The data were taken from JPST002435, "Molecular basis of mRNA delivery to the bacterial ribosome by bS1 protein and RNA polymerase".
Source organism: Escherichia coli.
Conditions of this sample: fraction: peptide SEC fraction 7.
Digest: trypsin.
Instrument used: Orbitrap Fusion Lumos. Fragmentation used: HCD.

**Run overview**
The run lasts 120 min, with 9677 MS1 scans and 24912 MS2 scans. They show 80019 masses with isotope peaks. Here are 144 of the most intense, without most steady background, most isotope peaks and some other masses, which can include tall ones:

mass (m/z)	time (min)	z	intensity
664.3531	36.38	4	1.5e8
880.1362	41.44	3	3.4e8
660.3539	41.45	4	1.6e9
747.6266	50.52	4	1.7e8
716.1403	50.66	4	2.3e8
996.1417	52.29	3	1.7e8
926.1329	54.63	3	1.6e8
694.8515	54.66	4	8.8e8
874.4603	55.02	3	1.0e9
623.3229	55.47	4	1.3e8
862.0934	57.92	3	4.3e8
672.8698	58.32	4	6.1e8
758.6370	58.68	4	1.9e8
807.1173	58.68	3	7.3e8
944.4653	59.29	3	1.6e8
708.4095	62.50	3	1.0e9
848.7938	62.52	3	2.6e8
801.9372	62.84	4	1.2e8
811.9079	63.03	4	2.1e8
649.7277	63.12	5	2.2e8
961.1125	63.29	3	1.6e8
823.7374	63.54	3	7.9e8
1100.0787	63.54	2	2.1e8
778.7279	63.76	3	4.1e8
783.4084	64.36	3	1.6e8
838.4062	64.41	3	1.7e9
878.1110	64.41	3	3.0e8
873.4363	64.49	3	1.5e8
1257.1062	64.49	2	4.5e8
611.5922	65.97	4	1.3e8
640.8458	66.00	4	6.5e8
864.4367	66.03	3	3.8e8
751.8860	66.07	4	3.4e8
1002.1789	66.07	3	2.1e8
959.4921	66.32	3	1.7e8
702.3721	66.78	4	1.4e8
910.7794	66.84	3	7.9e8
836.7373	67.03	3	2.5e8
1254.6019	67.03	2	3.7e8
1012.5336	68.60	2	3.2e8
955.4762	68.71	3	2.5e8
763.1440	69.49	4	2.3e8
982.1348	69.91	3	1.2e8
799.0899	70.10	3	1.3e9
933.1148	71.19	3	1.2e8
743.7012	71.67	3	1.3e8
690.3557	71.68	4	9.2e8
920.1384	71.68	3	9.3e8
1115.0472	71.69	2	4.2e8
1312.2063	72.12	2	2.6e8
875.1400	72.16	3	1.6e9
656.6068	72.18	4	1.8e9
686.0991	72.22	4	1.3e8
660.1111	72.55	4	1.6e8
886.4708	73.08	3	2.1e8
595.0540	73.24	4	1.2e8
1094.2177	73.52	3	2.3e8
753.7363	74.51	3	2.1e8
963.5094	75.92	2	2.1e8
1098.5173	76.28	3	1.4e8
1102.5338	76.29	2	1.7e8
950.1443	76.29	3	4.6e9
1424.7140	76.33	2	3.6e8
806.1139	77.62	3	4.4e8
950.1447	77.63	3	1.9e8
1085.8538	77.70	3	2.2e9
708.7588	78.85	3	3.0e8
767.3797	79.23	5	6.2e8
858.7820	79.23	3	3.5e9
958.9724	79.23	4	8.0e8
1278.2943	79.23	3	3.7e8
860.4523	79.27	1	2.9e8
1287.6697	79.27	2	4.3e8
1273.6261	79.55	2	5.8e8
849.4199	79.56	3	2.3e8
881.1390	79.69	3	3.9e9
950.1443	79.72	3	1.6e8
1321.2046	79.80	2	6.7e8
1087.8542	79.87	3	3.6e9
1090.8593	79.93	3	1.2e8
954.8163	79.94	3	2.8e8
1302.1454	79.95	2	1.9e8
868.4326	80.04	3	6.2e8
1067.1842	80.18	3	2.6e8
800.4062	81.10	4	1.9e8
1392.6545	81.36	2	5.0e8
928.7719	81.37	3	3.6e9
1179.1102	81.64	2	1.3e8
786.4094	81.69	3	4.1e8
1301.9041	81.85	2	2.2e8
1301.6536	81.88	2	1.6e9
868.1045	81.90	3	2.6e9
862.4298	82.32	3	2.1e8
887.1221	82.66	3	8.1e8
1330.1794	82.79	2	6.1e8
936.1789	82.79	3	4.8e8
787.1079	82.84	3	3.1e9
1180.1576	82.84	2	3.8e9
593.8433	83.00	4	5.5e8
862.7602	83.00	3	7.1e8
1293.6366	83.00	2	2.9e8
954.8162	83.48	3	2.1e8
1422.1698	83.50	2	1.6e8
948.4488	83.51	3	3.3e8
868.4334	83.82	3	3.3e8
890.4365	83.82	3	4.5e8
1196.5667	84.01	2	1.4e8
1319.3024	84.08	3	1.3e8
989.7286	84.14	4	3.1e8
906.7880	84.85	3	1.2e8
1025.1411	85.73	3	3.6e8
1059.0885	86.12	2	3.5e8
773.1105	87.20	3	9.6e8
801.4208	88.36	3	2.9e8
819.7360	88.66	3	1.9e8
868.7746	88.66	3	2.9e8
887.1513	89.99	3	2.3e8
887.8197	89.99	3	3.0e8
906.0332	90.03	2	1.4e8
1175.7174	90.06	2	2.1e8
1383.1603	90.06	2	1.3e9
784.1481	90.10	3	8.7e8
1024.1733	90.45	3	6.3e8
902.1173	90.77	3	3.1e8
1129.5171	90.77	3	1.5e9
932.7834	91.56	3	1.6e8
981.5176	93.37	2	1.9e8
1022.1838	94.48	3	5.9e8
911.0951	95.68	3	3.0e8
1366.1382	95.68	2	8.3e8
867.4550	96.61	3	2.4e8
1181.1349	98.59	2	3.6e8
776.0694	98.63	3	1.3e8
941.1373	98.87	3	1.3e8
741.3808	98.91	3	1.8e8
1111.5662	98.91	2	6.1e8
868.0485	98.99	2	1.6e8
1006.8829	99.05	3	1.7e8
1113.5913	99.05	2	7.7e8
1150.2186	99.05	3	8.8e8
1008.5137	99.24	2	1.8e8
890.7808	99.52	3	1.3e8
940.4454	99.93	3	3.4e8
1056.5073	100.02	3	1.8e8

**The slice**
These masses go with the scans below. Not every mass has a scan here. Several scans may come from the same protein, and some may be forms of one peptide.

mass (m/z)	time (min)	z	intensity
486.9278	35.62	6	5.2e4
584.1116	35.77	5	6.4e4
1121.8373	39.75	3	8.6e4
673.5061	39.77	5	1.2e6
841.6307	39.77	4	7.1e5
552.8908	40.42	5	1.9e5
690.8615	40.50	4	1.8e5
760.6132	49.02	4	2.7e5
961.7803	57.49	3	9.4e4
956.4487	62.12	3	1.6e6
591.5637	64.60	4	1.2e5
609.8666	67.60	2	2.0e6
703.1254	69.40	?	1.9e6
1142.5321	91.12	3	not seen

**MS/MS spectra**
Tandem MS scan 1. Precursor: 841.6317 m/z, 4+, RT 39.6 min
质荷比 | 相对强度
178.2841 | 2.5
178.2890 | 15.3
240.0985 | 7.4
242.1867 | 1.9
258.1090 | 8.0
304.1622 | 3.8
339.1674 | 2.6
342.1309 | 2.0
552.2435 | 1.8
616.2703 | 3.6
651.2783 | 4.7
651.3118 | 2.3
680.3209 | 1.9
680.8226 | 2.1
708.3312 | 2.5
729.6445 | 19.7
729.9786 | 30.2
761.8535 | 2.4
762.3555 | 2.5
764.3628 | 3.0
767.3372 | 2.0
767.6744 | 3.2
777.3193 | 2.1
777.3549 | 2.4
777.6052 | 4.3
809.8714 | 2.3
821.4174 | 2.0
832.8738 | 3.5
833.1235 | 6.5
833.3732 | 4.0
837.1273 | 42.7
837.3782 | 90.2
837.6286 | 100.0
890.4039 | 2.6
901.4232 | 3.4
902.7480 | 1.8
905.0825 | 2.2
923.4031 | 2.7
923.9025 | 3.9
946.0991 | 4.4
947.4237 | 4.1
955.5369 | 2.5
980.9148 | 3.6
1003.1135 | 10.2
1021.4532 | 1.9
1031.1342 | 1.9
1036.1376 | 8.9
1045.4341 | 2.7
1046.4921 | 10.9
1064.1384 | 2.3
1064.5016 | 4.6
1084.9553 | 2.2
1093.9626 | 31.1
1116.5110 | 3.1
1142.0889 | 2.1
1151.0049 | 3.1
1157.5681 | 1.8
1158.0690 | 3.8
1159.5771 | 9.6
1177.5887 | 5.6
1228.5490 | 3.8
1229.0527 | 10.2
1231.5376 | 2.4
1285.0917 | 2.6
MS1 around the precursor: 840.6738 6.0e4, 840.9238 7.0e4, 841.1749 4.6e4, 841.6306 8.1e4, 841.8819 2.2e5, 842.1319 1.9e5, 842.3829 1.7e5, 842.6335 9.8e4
What each peak is: precursor-NH3++++ isotope (837.6286) | precursor-NH3++++ (837.3782) | precursor-H2O++++ (837.1273) | y(17)++ (1093.9626) | y(17)+++ isotope (729.9786) | y(17)+++ (729.6445) | b(10)-H2O (1046.4921) | y(20)++ isotope (1229.0527) | y(25)+++ (1003.1135) | b(11)-H2O (1159.5771) | y(26)+++ (1036.1376) | b(2) (258.1090) | b(2)-H2O (240.0985) | b(11) (1177.5887) | y(5) (651.2783) | b(10) (1064.5016) | y(26)++++ isotope (777.6052) | b(9)-H2O (947.4237) | y(14)++ isotope (923.9025) | y(2) (304.1622) | y(20)++ (1228.5490) | y(10)++ (616.2703) | y(15)++ (980.9148) | y(7) (901.4232) | y(18)+++ isotope (767.6744) | y(9) (1116.5110) | y(6) (764.3628) | y(14)++ (923.4031) | y(16)++ (1045.4341) | b(8)-H2O (890.4039) | b(3)-H2O (339.1674) | y(21)++ (1285.0917) | y(12)++ isotope (762.3555) | y(12)++ (761.8535) | y(26)++++ (777.3549) | y(10) (1231.5376) | b(23)+++ (905.0825) | y(17)-H2O++ (1084.9553) | y(11)++ isotope (680.8226) | b(7)-H2O (777.3193) | internal PED (342.1309) | y(18)+++ (767.3372) | y(11)++ (680.3209) | y(22)+++ (902.7480)
Call: EQVGDEHIGVIPEDC(+57.02)YYKDQSHLSMEER
Confidence: 99%
Also possible: none in contention
Protein: Uridine kinase (udk, P0A8F6)

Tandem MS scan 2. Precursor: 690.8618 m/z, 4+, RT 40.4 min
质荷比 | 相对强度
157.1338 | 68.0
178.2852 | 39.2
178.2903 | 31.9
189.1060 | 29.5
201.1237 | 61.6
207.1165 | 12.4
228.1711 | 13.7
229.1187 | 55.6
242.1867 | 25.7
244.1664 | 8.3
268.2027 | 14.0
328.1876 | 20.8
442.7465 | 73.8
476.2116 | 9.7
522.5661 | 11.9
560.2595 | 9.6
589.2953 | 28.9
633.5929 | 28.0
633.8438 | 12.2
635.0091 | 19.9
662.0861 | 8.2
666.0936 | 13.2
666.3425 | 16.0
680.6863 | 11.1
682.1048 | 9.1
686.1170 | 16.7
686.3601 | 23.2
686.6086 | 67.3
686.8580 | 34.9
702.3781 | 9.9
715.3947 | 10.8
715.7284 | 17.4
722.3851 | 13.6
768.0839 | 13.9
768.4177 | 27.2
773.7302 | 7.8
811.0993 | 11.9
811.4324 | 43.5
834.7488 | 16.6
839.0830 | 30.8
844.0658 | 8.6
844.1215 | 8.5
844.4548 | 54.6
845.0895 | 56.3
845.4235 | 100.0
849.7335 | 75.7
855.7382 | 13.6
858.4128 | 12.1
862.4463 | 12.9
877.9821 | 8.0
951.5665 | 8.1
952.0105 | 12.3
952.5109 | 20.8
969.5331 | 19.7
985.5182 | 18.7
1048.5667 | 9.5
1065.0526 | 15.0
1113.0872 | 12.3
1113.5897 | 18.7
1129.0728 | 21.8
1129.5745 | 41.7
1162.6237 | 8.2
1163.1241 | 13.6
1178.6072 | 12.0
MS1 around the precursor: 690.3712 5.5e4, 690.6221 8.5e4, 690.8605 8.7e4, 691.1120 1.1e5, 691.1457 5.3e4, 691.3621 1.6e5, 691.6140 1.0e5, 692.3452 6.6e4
What each peak is: y(22)+++ isotope (845.4235) | precursor-NH3++++ (686.6086) | y(22)+++ (845.0895) | precursor-NH3++++ isotope (686.8580) | b(5)-NH3 (589.2953) | y(2)-H2O (242.1867) | precursor-H2O++++ (686.3601) | y(17)++ isotope (952.5109) | y(17)+++ (635.0091) | y(23)++++ isotope (666.3425) | b(2) (228.1711) | y(23)++++ (666.0936) | y(17)++ (952.0105) | b(7) (858.4128) | y(8) (951.5665)
Call: VKTNYDHPSAMDHSLLLEHLQALK
Confidence: 60%
Also possible: none in contention
Protein: Uridine kinase (udk, P0A8F6), if the peptide is right

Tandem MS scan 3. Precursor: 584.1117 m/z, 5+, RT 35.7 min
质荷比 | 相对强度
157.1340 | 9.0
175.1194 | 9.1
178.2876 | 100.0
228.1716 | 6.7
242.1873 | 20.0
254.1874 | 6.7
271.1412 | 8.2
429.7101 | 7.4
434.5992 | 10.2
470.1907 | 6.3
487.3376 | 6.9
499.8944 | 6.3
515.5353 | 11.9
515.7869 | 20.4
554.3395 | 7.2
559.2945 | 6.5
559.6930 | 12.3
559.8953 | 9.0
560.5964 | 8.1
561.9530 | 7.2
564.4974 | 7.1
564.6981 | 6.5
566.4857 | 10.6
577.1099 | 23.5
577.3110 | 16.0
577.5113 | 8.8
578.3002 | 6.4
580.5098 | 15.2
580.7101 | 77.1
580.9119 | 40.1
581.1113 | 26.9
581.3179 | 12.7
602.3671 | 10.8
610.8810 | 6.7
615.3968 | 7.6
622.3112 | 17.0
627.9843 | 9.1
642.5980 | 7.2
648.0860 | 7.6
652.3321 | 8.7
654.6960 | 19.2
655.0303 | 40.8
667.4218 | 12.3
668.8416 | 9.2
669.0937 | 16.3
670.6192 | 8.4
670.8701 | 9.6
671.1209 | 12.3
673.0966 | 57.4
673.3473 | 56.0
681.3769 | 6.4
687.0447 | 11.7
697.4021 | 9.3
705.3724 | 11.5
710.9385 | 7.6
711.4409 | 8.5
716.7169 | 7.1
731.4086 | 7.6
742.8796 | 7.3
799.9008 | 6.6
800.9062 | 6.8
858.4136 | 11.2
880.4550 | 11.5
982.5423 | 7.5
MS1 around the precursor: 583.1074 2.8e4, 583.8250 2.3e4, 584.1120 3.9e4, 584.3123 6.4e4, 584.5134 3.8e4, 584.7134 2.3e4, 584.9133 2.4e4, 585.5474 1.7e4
What each peak is: precursor-NH3^5 (580.7101) | y(17)+++ isotope (655.0303) | precursor-NH3^5 isotope (580.9119) | precursor-NH3^5 2nd isotope (581.1113) | y(17)+++ (654.6960) | precursor-H2O^5 (580.5098) | y(11)++ (667.4218) | y(18)+++ (687.0447) | b(7) (858.4136) | y(10)-NH3++ (602.3671) | y(1) (175.1194) | y(12)++ isotope (711.4409) | y(12)++ (710.9385) | y(5) (615.3968) | b(7)++ (429.7101) | y(9)++ (554.3395) | y(4) (487.3376) | y(10)++ (610.8810) | b(2) (228.1716)
Call: VKTNYDHPSAMDHSLLLEHLQALKR
Confidence: 90%
Also possible: none in contention
Protein: Uridine kinase (udk, P0A8F6)

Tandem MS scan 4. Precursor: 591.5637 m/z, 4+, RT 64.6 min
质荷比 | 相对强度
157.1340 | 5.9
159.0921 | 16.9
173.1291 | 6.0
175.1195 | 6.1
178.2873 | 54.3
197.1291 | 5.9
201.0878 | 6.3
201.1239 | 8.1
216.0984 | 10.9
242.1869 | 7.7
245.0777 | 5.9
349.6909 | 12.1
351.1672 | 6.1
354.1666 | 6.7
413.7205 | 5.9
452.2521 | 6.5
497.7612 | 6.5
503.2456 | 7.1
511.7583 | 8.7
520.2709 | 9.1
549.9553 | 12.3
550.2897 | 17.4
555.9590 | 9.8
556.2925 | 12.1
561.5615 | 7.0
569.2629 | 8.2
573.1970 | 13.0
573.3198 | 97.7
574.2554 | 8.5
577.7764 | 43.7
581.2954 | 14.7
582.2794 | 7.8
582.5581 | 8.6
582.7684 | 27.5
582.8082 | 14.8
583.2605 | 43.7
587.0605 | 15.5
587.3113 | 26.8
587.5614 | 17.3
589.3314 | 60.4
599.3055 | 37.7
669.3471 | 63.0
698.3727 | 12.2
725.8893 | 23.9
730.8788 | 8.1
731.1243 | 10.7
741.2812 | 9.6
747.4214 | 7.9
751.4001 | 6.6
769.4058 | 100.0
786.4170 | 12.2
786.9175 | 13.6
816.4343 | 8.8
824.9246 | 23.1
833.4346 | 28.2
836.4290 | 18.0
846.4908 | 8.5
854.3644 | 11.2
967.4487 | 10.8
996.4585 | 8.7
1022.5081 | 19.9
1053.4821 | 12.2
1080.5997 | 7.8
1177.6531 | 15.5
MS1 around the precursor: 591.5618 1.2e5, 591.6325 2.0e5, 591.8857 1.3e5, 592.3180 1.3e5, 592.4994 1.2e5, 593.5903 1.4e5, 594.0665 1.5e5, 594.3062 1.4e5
What each peak is: y(13)++ (769.4058) | y(11)++ (669.3471) | y(10)++ (589.3314) | b(5) (599.3055) | y(14)++ (833.4346) | precursor-NH3++++ (587.3113) | y(12)++ (725.8893) | y(14)-NH3++ (824.9246) | precursor-NH3++++ isotope (587.5614) | precursor-H2O++++ (587.0605) | y(10) (1177.6531) | b(5)-H2O (581.2954) | b(6) (698.3727) | y(14)+++ isotope (556.2925) | internal QS (216.0984) | y(14)+++ (555.9590) | y(7) (846.4908) | internal SI (201.1239) | y(6) (747.4214) | b(5)-NH3 (582.2794) | y(9) (1080.5997) | b(4)-H2O (452.2521) | y(1) (175.1195) | internal SI-CO (173.1291) | internal DE (245.0777)
Call: QLLDEVQSIC(+57.02)PPHVTIMQVR
Confidence: 99%
Also possible: none in contention
Protein: UTP--glucose-1-phosphate uridylyltransferase (galU, P0AEP5)

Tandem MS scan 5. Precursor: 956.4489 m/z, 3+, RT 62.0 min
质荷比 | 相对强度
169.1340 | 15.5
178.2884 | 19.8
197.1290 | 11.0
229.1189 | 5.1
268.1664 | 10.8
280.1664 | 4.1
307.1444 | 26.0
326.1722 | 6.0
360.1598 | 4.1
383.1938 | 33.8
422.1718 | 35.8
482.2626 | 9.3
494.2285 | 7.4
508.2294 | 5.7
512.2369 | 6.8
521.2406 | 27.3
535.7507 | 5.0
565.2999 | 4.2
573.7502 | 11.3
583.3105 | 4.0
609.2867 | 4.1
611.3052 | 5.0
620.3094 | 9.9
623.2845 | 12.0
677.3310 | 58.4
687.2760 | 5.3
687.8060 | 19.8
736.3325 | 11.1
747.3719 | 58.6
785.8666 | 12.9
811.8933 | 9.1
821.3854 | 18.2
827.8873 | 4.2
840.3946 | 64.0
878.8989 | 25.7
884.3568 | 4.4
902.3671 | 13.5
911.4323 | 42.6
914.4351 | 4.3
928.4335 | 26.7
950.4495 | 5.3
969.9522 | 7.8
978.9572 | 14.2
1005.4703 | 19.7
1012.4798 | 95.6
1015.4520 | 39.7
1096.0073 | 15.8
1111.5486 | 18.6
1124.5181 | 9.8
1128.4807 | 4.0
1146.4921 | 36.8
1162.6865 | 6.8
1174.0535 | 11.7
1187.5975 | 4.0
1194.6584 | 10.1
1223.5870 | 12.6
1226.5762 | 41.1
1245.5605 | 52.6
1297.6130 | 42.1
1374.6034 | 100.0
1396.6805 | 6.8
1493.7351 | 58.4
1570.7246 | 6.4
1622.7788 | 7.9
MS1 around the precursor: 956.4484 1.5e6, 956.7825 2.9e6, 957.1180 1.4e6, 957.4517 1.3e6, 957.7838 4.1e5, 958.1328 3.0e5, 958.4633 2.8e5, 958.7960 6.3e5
What each peak is: b(12) (1374.6034) | y(9) (1012.4798) | y(7) (840.3946) | y(14)++ (747.3719) | y(14) (1493.7351) | y(6) (677.3310) | b(11) (1245.5605) | y(8) (911.4323) | y(12) (1297.6130) | y(11) (1226.5762) | b(9) (1015.4520) | b(10) (1146.4921) | y(3) (422.1718) | internal PVAD (383.1938) | y(4) (521.2406) | b(17)++ (928.4335) | y(2) (307.1444) | b(16)++ (878.8989) | b(12)++ (687.8060) | b(19)-H2O++ (1005.4703) | y(10) (1111.5486) | b(15)++ (821.3854) | b(20)++ (1096.0073) | internal PV-CO (169.1340) | b(18)++ (978.9572) | b(8) (902.3671) | b(14)++ (785.8666) | b(23)++ (1223.5870) | b(11)++ (623.2845) | b(22)++ (1174.0535) | b(10)++ (573.7502) | b(13)++ (736.3325) | internal PV (197.1290) | internal PVA (268.1664) | y(5) (620.3094) | b(21)++ (1124.5181) | internal PVADV (482.2626) | y(15)++ (811.8933) | y(15) (1622.7788) | b(18)-H2O++ (969.9522) | y(13) (1396.6805) | b(14) (1570.7246) | internal VEP (326.1722) | b(9)++ (508.2294) | precursor-H2O+++ (950.4495) | b(6) (687.2760) | internal VE (229.1189) | b(8)-H2O (884.3568) | internal MVE (360.1598) | internal PVADVT (583.3105) | b(10)-H2O (1128.4807)
Call: FDETGHSQIMVEPVADVTAYGVVDC(+57.02)K
Confidence: 99%
Also possible: none in contention
Protein: UTP--glucose-1-phosphate uridylyltransferase (galU, P0AEP5)

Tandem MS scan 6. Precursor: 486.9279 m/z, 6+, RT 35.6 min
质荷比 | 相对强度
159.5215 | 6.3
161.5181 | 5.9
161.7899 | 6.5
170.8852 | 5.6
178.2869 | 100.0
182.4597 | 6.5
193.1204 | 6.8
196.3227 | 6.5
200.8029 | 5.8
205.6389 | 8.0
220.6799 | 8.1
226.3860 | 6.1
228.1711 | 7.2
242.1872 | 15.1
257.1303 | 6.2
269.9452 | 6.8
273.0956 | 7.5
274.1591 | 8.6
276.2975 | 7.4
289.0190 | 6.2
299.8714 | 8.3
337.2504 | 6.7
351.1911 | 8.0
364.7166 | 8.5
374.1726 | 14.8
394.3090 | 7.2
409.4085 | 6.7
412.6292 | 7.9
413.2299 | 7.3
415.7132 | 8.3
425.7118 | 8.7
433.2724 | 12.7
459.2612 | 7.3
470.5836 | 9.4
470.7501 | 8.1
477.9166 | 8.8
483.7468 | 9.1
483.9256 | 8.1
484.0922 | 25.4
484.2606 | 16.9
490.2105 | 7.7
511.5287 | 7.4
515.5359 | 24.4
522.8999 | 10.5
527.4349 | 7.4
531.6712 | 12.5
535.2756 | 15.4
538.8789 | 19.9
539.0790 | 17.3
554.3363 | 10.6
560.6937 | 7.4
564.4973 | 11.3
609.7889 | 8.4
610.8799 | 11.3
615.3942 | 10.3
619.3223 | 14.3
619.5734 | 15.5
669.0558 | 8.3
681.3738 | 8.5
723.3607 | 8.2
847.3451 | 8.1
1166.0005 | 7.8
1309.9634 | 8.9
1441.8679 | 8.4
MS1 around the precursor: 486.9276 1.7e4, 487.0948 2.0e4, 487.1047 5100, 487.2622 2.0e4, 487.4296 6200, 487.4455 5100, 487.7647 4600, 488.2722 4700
Same neutral mass as scan 3, in a different charge state and at about the same time. Shared peaks include that scan's b(2), y(5), y(9)++ and y(10)++.
What each peak is: precursor-NH3^6 (484.0922) | precursor-NH3^6 isotope (484.2606) | y(7)++ (433.2724) | y(10)++ (610.8799) | y(9)++ (554.3363) | y(5) (615.3942) | precursor-H2O^6 (483.9256) | b(2) (228.1711)
Call: VKTNYDHPSAMDHSLLLEHLQALKR
Confidence: 60%
Also possible: none in contention
Protein: Uridine kinase (udk, P0A8F6), if the peptide is right

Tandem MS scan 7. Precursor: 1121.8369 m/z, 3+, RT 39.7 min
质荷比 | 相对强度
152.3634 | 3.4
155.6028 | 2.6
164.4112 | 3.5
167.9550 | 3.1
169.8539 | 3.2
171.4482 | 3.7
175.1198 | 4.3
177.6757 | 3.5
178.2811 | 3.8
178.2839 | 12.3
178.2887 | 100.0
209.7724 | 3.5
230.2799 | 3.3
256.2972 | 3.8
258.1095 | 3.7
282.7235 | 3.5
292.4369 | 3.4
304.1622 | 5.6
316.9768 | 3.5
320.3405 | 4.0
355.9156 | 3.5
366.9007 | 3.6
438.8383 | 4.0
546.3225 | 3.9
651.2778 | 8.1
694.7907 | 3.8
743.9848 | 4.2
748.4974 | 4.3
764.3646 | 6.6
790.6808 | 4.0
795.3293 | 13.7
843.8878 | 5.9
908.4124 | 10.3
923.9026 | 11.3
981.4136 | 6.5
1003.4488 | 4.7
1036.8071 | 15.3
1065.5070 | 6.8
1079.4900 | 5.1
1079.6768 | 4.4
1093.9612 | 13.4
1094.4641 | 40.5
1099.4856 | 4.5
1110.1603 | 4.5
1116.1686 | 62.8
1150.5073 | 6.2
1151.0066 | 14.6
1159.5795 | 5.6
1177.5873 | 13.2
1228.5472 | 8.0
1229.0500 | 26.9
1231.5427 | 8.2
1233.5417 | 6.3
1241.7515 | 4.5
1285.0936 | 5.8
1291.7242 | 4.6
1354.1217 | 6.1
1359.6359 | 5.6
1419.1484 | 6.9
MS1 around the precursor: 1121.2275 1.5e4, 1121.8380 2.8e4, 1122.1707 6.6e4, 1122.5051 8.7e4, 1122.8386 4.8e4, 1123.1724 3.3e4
The same neutral mass as scan 1, at another charge and at about the same time. Shared peaks include scan 1's b(11), y(2), y(5), y(6), y(10), y(17)++, y(20)++ and y(21)++.
What each peak is: precursor-NH3+++ (1116.1686) | y(18)++ isotope (1151.0066) | b(7) (795.3293) | y(17)++ (1093.9612) | b(11) (1177.5873) | b(8) (908.4124) | y(10) (1231.5427) | y(5) (651.2778) | y(20)++ (1228.5472) | y(6) (764.3646) | y(18)++ (1150.5073) | y(21)++ (1285.0936) | y(11) (1359.6359) | y(2) (304.1622) | b(11)-H2O (1159.5795) | y(9)-NH3 (1099.4856) | y(1) (175.1198) | b(2) (258.1095)
Call: EQVGDEHIGVIPEDC(+57.02)YYKDQSHLSMEER
Confidence: 90%
Also possible: none in contention
Protein: Uridine kinase (udk, P0A8F6)

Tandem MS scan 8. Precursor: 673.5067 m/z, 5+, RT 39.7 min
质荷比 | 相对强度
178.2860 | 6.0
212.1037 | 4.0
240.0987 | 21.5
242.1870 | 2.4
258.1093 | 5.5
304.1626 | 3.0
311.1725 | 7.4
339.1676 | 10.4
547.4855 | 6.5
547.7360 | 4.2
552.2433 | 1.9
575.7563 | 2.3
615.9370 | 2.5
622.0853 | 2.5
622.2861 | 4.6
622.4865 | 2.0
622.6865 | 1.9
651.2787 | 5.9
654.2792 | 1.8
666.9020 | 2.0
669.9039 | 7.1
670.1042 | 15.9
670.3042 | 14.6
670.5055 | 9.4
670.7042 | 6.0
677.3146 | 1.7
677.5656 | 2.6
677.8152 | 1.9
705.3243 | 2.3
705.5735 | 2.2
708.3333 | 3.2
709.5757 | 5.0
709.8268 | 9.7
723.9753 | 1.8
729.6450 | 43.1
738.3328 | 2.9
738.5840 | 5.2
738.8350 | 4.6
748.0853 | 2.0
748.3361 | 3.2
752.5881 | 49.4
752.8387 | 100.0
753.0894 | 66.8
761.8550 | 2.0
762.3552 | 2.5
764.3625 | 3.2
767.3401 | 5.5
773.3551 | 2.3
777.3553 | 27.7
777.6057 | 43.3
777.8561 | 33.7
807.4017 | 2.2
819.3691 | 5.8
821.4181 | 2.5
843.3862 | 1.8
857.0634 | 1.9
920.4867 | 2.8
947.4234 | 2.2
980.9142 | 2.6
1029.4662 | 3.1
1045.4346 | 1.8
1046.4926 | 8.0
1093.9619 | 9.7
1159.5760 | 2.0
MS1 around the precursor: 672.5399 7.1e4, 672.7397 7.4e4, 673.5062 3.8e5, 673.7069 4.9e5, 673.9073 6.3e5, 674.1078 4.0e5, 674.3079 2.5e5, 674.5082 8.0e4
The same neutral mass as scan 1, at another charge and at about the same time. Shared peaks include that scan's y(5), y(6), y(12)++, y(15)++, y(16)++, y(17)++, y(17)+++ and y(18)+++.
What each peak is: y(17)+++ (729.6450) | b(2)-H2O (240.0987) | precursor-NH3^5 (670.1042) | precursor-NH3^5 isotope (670.3042) | b(3)-H2O (339.1676) | y(17)++ (1093.9619) | precursor-NH3^5 2nd isotope (670.5055) | b(10)-H2O (1046.4926) | precursor-H2O^5 (669.9039) | precursor-NH3^5 3rd isotope (670.7042) | y(5) (651.2787) | y(20)+++ (819.3691) | y(18)+++ (767.3401) | b(2) (258.1093) | y(26)^5 isotope (622.2861) | y(6) (764.3625) | y(2) (304.1626) | y(15)++ (980.9142) | y(12)++ isotope (762.3552) | y(14)+++ (615.9370) | y(26)^5 (622.0853) | b(9)-H2O (947.4234) | y(12)++ (761.8550) | y(26)^5 2nd isotope (622.4865) | b(11)-H2O (1159.5760) | y(26)^5 3rd isotope (622.6865) | y(21)+++ (857.0634) | y(15)+++ (654.2792) | y(13)++ (843.3862) | y(16)++ (1045.4346)
Call: EQVGDEHIGVIPEDC(+57.02)YYKDQSHLSMEER
Confidence: 90%
Also possible: none in contention
Protein: Uridine kinase (udk, P0A8F6)

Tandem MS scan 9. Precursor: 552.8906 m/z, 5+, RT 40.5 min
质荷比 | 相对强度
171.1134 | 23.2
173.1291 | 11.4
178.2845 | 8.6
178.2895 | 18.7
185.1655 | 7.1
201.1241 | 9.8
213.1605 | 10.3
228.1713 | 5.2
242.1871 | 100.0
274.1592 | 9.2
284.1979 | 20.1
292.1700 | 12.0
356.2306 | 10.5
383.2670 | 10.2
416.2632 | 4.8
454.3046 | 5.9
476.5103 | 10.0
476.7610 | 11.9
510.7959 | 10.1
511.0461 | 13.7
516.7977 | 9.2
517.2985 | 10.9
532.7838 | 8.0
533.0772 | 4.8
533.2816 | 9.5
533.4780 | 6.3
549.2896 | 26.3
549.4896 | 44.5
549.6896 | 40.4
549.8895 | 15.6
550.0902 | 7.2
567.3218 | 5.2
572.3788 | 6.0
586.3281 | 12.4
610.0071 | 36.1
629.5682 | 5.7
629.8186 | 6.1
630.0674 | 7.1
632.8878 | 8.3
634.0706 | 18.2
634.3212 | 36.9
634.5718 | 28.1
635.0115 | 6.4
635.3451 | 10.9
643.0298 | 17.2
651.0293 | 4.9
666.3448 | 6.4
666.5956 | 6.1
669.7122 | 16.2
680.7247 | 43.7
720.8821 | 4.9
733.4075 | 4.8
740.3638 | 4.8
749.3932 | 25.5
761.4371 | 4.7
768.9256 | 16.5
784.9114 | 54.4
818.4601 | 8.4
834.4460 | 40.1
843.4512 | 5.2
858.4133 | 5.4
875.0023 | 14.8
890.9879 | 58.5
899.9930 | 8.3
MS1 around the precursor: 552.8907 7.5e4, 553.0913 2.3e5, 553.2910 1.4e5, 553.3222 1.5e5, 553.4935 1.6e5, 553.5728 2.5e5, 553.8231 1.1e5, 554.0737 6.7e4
Against scan 3, this peptide measures about 156.11 Da lighter. Shared peaks include that scan's b(2) and b(7). Moved by the same mass, divided by the ion's charge: that scan's y(12)++ to 632.8878 (y(11)++ here), y(18)+++ to 635.0115 (y(17)+++ here).
What each peak is: y(2)-H2O (242.1871) | precursor-NH3^5 (549.4896) | precursor-NH3^5 isotope (549.6896) | precursor-H2O^5 (549.2896) | precursor-NH3^5 2nd isotope (549.8895) | y(17)+++ isotope (635.3451) | y(23)^5 isotope (533.2816) | y(11)++ (632.8878) | precursor-NH3^5 3rd isotope (550.0902) | y(17)+++ (635.0115) | y(23)^5 2nd isotope (533.4780) | y(5) (572.3788) | b(7) (858.4133) | b(2) (228.1713) | y(23)^5 (533.0772)
Call: VKTNYDHPSAMDHSLLLEHLQALK
Confidence: 60%
Also possible: none in contention
Protein: Uridine kinase (udk, P0A8F6), if the peptide is right

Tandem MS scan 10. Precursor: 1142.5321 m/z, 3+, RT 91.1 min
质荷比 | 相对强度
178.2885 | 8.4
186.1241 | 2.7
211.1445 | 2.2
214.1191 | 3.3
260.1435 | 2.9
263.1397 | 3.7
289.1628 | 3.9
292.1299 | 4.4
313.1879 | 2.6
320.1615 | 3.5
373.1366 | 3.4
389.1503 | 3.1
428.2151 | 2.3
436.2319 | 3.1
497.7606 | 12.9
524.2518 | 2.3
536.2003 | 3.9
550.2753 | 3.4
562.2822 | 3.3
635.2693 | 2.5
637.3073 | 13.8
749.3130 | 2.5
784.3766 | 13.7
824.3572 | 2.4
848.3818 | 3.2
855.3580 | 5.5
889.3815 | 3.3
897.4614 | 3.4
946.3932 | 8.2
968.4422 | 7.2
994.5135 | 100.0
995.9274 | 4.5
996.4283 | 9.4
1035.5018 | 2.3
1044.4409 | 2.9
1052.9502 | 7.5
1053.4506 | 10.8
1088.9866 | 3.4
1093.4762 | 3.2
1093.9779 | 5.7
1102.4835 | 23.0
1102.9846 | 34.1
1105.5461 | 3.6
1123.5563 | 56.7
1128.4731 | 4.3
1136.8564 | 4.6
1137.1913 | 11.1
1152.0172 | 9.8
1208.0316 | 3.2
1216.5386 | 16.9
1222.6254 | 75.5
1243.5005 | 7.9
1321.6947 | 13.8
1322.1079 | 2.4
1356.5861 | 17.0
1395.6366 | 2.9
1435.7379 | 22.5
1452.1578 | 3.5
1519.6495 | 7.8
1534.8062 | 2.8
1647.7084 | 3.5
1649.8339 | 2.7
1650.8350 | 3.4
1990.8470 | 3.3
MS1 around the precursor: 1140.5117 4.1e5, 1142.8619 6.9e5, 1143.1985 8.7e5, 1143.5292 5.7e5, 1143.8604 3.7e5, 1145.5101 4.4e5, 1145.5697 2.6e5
What each peak is: y(9) (994.5135) | y(11) (1222.6254) | y(10) (1123.5563) | b(18)++ isotope (1102.9846) | b(18)++ (1102.4835) | y(13) (1435.7379) | b(11) (1356.5861) | b(20)++ (1216.5386) | y(6) (637.3073) | y(12) (1321.6947) | y(7) (784.3766) | y(9)++ (497.7606) | precursor-NH3+++ isotope (1137.1913) | b(17)++ isotope (1053.4506) | b(19)++ (1152.0172) | b(16)++ isotope (996.4283) | b(15)++ (946.3932) | b(10) (1243.5005) | b(12) (1519.6495) | b(17)++ (1052.9502) | b(8) (968.4422) | b(18)-NH3++ (1093.9779) | b(7) (855.3580) | precursor-NH3+++ (1136.8564) | b(16)++ (995.9274) | internal YQ (292.1299) | b(9) (1128.4731) | internal YQED (536.2003) | y(3) (289.1628) | y(10)-H2O (1105.5461) | b(13) (1647.7084) | y(15) isotope (1650.8350) | internal QED (373.1366) | y(8) (897.4614) | y(5) (550.2753) | y(10)++ (562.2822) | internal VN (214.1191) | b(16) (1990.8470) | b(18)-H2O++ (1093.4762) | b(20)-NH3++ (1208.0316) | y(4) (436.2319) | internal LC(+57.02)D (389.1503) | b(2) (260.1435) | b(17)-NH3++ (1044.4409) | y(14) (1534.8062) | y(15) (1649.8339) | internal VN-CO (186.1241) | internal VNV (313.1879) | b(13)++ (824.3572) | internal DVNV (428.2151) | y(18)++ (1035.5018) | internal PL (211.1445)
Call: MKYDTSELC(+57.02)DIYQEDVNVVEPLFSNFGGR
Confidence: 99%
Also possible: none in contention
Protein: Regulator of ribonuclease activity A (rraA, P0A8R2)

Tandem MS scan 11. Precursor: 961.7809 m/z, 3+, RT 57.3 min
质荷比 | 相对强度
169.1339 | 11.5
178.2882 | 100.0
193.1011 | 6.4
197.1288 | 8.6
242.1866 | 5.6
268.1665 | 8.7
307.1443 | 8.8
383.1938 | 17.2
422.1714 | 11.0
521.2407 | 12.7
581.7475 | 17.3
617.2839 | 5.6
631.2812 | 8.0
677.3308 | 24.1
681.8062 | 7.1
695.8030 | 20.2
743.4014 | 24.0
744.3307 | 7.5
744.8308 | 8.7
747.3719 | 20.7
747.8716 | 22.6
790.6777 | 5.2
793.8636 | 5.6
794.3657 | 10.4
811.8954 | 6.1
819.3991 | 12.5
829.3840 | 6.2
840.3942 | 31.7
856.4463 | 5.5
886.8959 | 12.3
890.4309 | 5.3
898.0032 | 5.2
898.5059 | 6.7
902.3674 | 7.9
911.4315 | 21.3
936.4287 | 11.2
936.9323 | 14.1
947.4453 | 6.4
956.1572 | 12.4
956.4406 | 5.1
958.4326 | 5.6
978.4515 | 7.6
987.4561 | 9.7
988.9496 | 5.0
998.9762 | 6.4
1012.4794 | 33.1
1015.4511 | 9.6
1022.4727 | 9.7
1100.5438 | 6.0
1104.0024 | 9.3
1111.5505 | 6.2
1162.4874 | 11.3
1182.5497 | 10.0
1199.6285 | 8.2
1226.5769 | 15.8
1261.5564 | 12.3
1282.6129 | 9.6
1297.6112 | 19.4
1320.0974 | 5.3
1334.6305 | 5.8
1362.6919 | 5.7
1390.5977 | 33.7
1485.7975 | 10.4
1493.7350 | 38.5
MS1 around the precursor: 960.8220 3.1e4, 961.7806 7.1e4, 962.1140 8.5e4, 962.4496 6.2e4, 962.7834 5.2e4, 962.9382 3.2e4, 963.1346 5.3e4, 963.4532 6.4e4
Compared with scan 5, this peptide measures about 16.00 Da heavier. Shared peaks include scan 5's y(8), y(9), y(10), y(11), y(12), y(14), y(14)++ and y(15)++. Shifted by that mass, divided by the ion's charge: scan 5's b(10) to 1162.4874, b(10)++ to 581.7475, b(11) to 1261.5564, b(11)++ to 631.2812, b(12) to 1390.5977.
What each peak is: y(14) (1493.7350) | b(12) (1390.5977) | y(9) (1012.4794) | y(7) (840.3942) | y(6) (677.3308) | y(14)++ isotope (747.8716) | y(8) (911.4315) | y(14)++ (747.3719) | b(12)++ (695.8030) | y(12) (1297.6112) | b(10)++ (581.7475) | internal PVAD (383.1938) | y(11) (1226.5769) | b(17)++ isotope (936.9323) | y(4) (521.2407) | b(11) (1261.5564) | b(16)++ (886.8959) | internal PV-CO (169.1339) | b(10) (1162.4874) | b(17)++ (936.4287) | y(3) (422.1714) | b(14)++ isotope (794.3657) | b(19)++ (1022.4727) | a(9) (987.4561) | b(9) (1015.4511) | b(20)++ (1104.0024) | y(2) (307.1443) | internal PVA (268.1665) | b(13)++ isotope (744.8308) | internal PV (197.1288) | b(11)++ (631.2812) | b(8) (902.3674) | b(13)++ (744.3307) | y(10) (1111.5505) | b(15)++ (829.3840) | y(15)++ (811.8954) | b(14)++ (793.8636)
Call: FDETGHSQIM(+15.99)VEPVADVTAYGVVDC(+57.02)K
Confidence: 99%
Also possible: none in contention
Protein: UTP--glucose-1-phosphate uridylyltransferase (galU, P0AEP5)

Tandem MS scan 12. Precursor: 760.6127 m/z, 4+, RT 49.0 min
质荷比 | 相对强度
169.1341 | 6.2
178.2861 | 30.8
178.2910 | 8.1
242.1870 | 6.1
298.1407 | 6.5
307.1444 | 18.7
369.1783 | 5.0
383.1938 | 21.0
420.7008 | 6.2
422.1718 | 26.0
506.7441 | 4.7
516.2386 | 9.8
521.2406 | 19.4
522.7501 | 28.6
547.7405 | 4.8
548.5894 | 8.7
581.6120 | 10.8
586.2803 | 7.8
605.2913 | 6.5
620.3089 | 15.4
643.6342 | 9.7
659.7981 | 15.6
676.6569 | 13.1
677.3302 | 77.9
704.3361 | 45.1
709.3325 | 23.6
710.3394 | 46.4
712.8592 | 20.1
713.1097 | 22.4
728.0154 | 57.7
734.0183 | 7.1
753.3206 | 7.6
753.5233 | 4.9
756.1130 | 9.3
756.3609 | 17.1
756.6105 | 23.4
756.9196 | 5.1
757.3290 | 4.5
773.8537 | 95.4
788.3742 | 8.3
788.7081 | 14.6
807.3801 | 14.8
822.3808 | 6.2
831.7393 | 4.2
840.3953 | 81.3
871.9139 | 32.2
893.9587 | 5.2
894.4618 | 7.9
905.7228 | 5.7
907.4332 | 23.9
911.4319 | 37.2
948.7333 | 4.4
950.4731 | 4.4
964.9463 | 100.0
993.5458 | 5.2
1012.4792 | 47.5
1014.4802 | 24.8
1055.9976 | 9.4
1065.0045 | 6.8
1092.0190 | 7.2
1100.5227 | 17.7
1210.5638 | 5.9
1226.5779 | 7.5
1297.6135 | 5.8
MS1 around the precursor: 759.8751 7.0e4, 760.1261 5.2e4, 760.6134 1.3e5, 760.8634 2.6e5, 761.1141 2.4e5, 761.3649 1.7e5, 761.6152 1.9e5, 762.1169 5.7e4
Compared with scan 11, this peptide measures about 156.10 Da heavier. Shared peaks include scan 11's y(3), y(4), y(6), y(7), y(8), y(9), y(11) and y(12). Moved by the same mass, divided by the ion's charge: that scan's b(10)++ to 659.7981 (b(11)++ here), b(11)++ to 709.3325 (b(12)++ here), b(12)++ to 773.8537 (b(13)++ here), b(13)++ to 822.3808 (b(14)++ here), b(14)++ to 871.9139 (b(15)++ here).
What each peak is: b(17)++ (964.9463) | b(13)++ (773.8537) | y(7) (840.3953) | y(6) (677.3302) | y(9) (1012.4792) | b(19)+++ (710.3394) | y(8) (911.4319) | b(15)++ (871.9139) | y(3) (422.1718) | b(18)++ (1014.4802) | b(16)++ (907.4332) | b(12)++ (709.3325) | precursor-NH3++++ isotope (756.6105) | internal PVAD (383.1938) | y(4) (521.2406) | y(2) (307.1444) | b(20)++ (1100.5227) | precursor-NH3++++ (756.3609) | b(11)++ (659.7981) | y(5) (620.3089) | b(22)+++ (807.3801) | b(21)+++ isotope (788.7081) | b(18)+++ (676.6569) | b(15)+++ (581.6120) | b(13)+++ (516.2386) | b(17)+++ (643.6342) | b(19)-H2O++ (1055.9976) | precursor-H2O++++ (756.1130) | b(14)+++ (548.5894) | b(21)+++ (788.3742) | b(10)++ (586.2803) | y(11) (1226.5779) | b(20)-NH3++ (1092.0190) | b(20)+++ (734.0183) | b(19)++ (1065.0045) | b(16)+++ (605.2913) | b(14)++ (822.3808) | y(7)++ (420.7008) | b(22)++ (1210.5638) | y(12) (1297.6135) | y(9)++ (506.7441)
Call: RFDETGHSQIM(+15.99)VEPVADVTAYGVVDC(+57.02)K
Confidence: 99%
Also possible: none in contention
Protein: UTP--glucose-1-phosphate uridylyltransferase (galU, P0AEP5)

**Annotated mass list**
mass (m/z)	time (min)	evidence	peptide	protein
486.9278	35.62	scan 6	VKTNYDHPSAMDHSLLLEHLQALKR (uncertain)	udk, if the peptide is right
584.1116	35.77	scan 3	VKTNYDHPSAMDHSLLLEHLQALKR	udk
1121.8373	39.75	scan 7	EQVGDEHIGVIPEDC(+57.02)YYKDQSHLSMEER	udk
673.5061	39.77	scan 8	EQVGDEHIGVIPEDC(+57.02)YYKDQSHLSMEER	udk
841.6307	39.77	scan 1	EQVGDEHIGVIPEDC(+57.02)YYKDQSHLSMEER	udk
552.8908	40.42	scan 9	VKTNYDHPSAMDHSLLLEHLQALK (uncertain)	udk, if the peptide is right
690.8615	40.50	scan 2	VKTNYDHPSAMDHSLLLEHLQALK (uncertain)	udk, if the peptide is right
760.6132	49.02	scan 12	RFDETGHSQIM(+15.99)VEPVADVTAYGVVDC(+57.02)K	galU
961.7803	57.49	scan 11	FDETGHSQIM(+15.99)VEPVADVTAYGVVDC(+57.02)K	galU
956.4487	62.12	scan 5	FDETGHSQIMVEPVADVTAYGVVDC(+57.02)K	galU
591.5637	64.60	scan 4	QLLDEVQSIC(+57.02)PPHVTIMQVR	galU
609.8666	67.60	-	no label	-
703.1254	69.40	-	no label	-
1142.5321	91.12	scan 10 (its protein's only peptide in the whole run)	MKYDTSELC(+57.02)DIYQEDVNVVEPLFSNFGGR	rraA (rests on one peptide)

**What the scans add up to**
- Scans 1, 3, 7 and 8: 2 peptides of Uridine kinase (udk, P0A8F6). These scans cover residues 34-86 of its 213 residues. Scans 2, 6 and 9 may belong here too.
- Scans 4, 5, 11 and 12: 3 peptides of UTP--glucose-1-phosphate uridylyltransferase (galU, P0AEP5). These scans cover residues 89-108 and 158-184 of its 302 residues.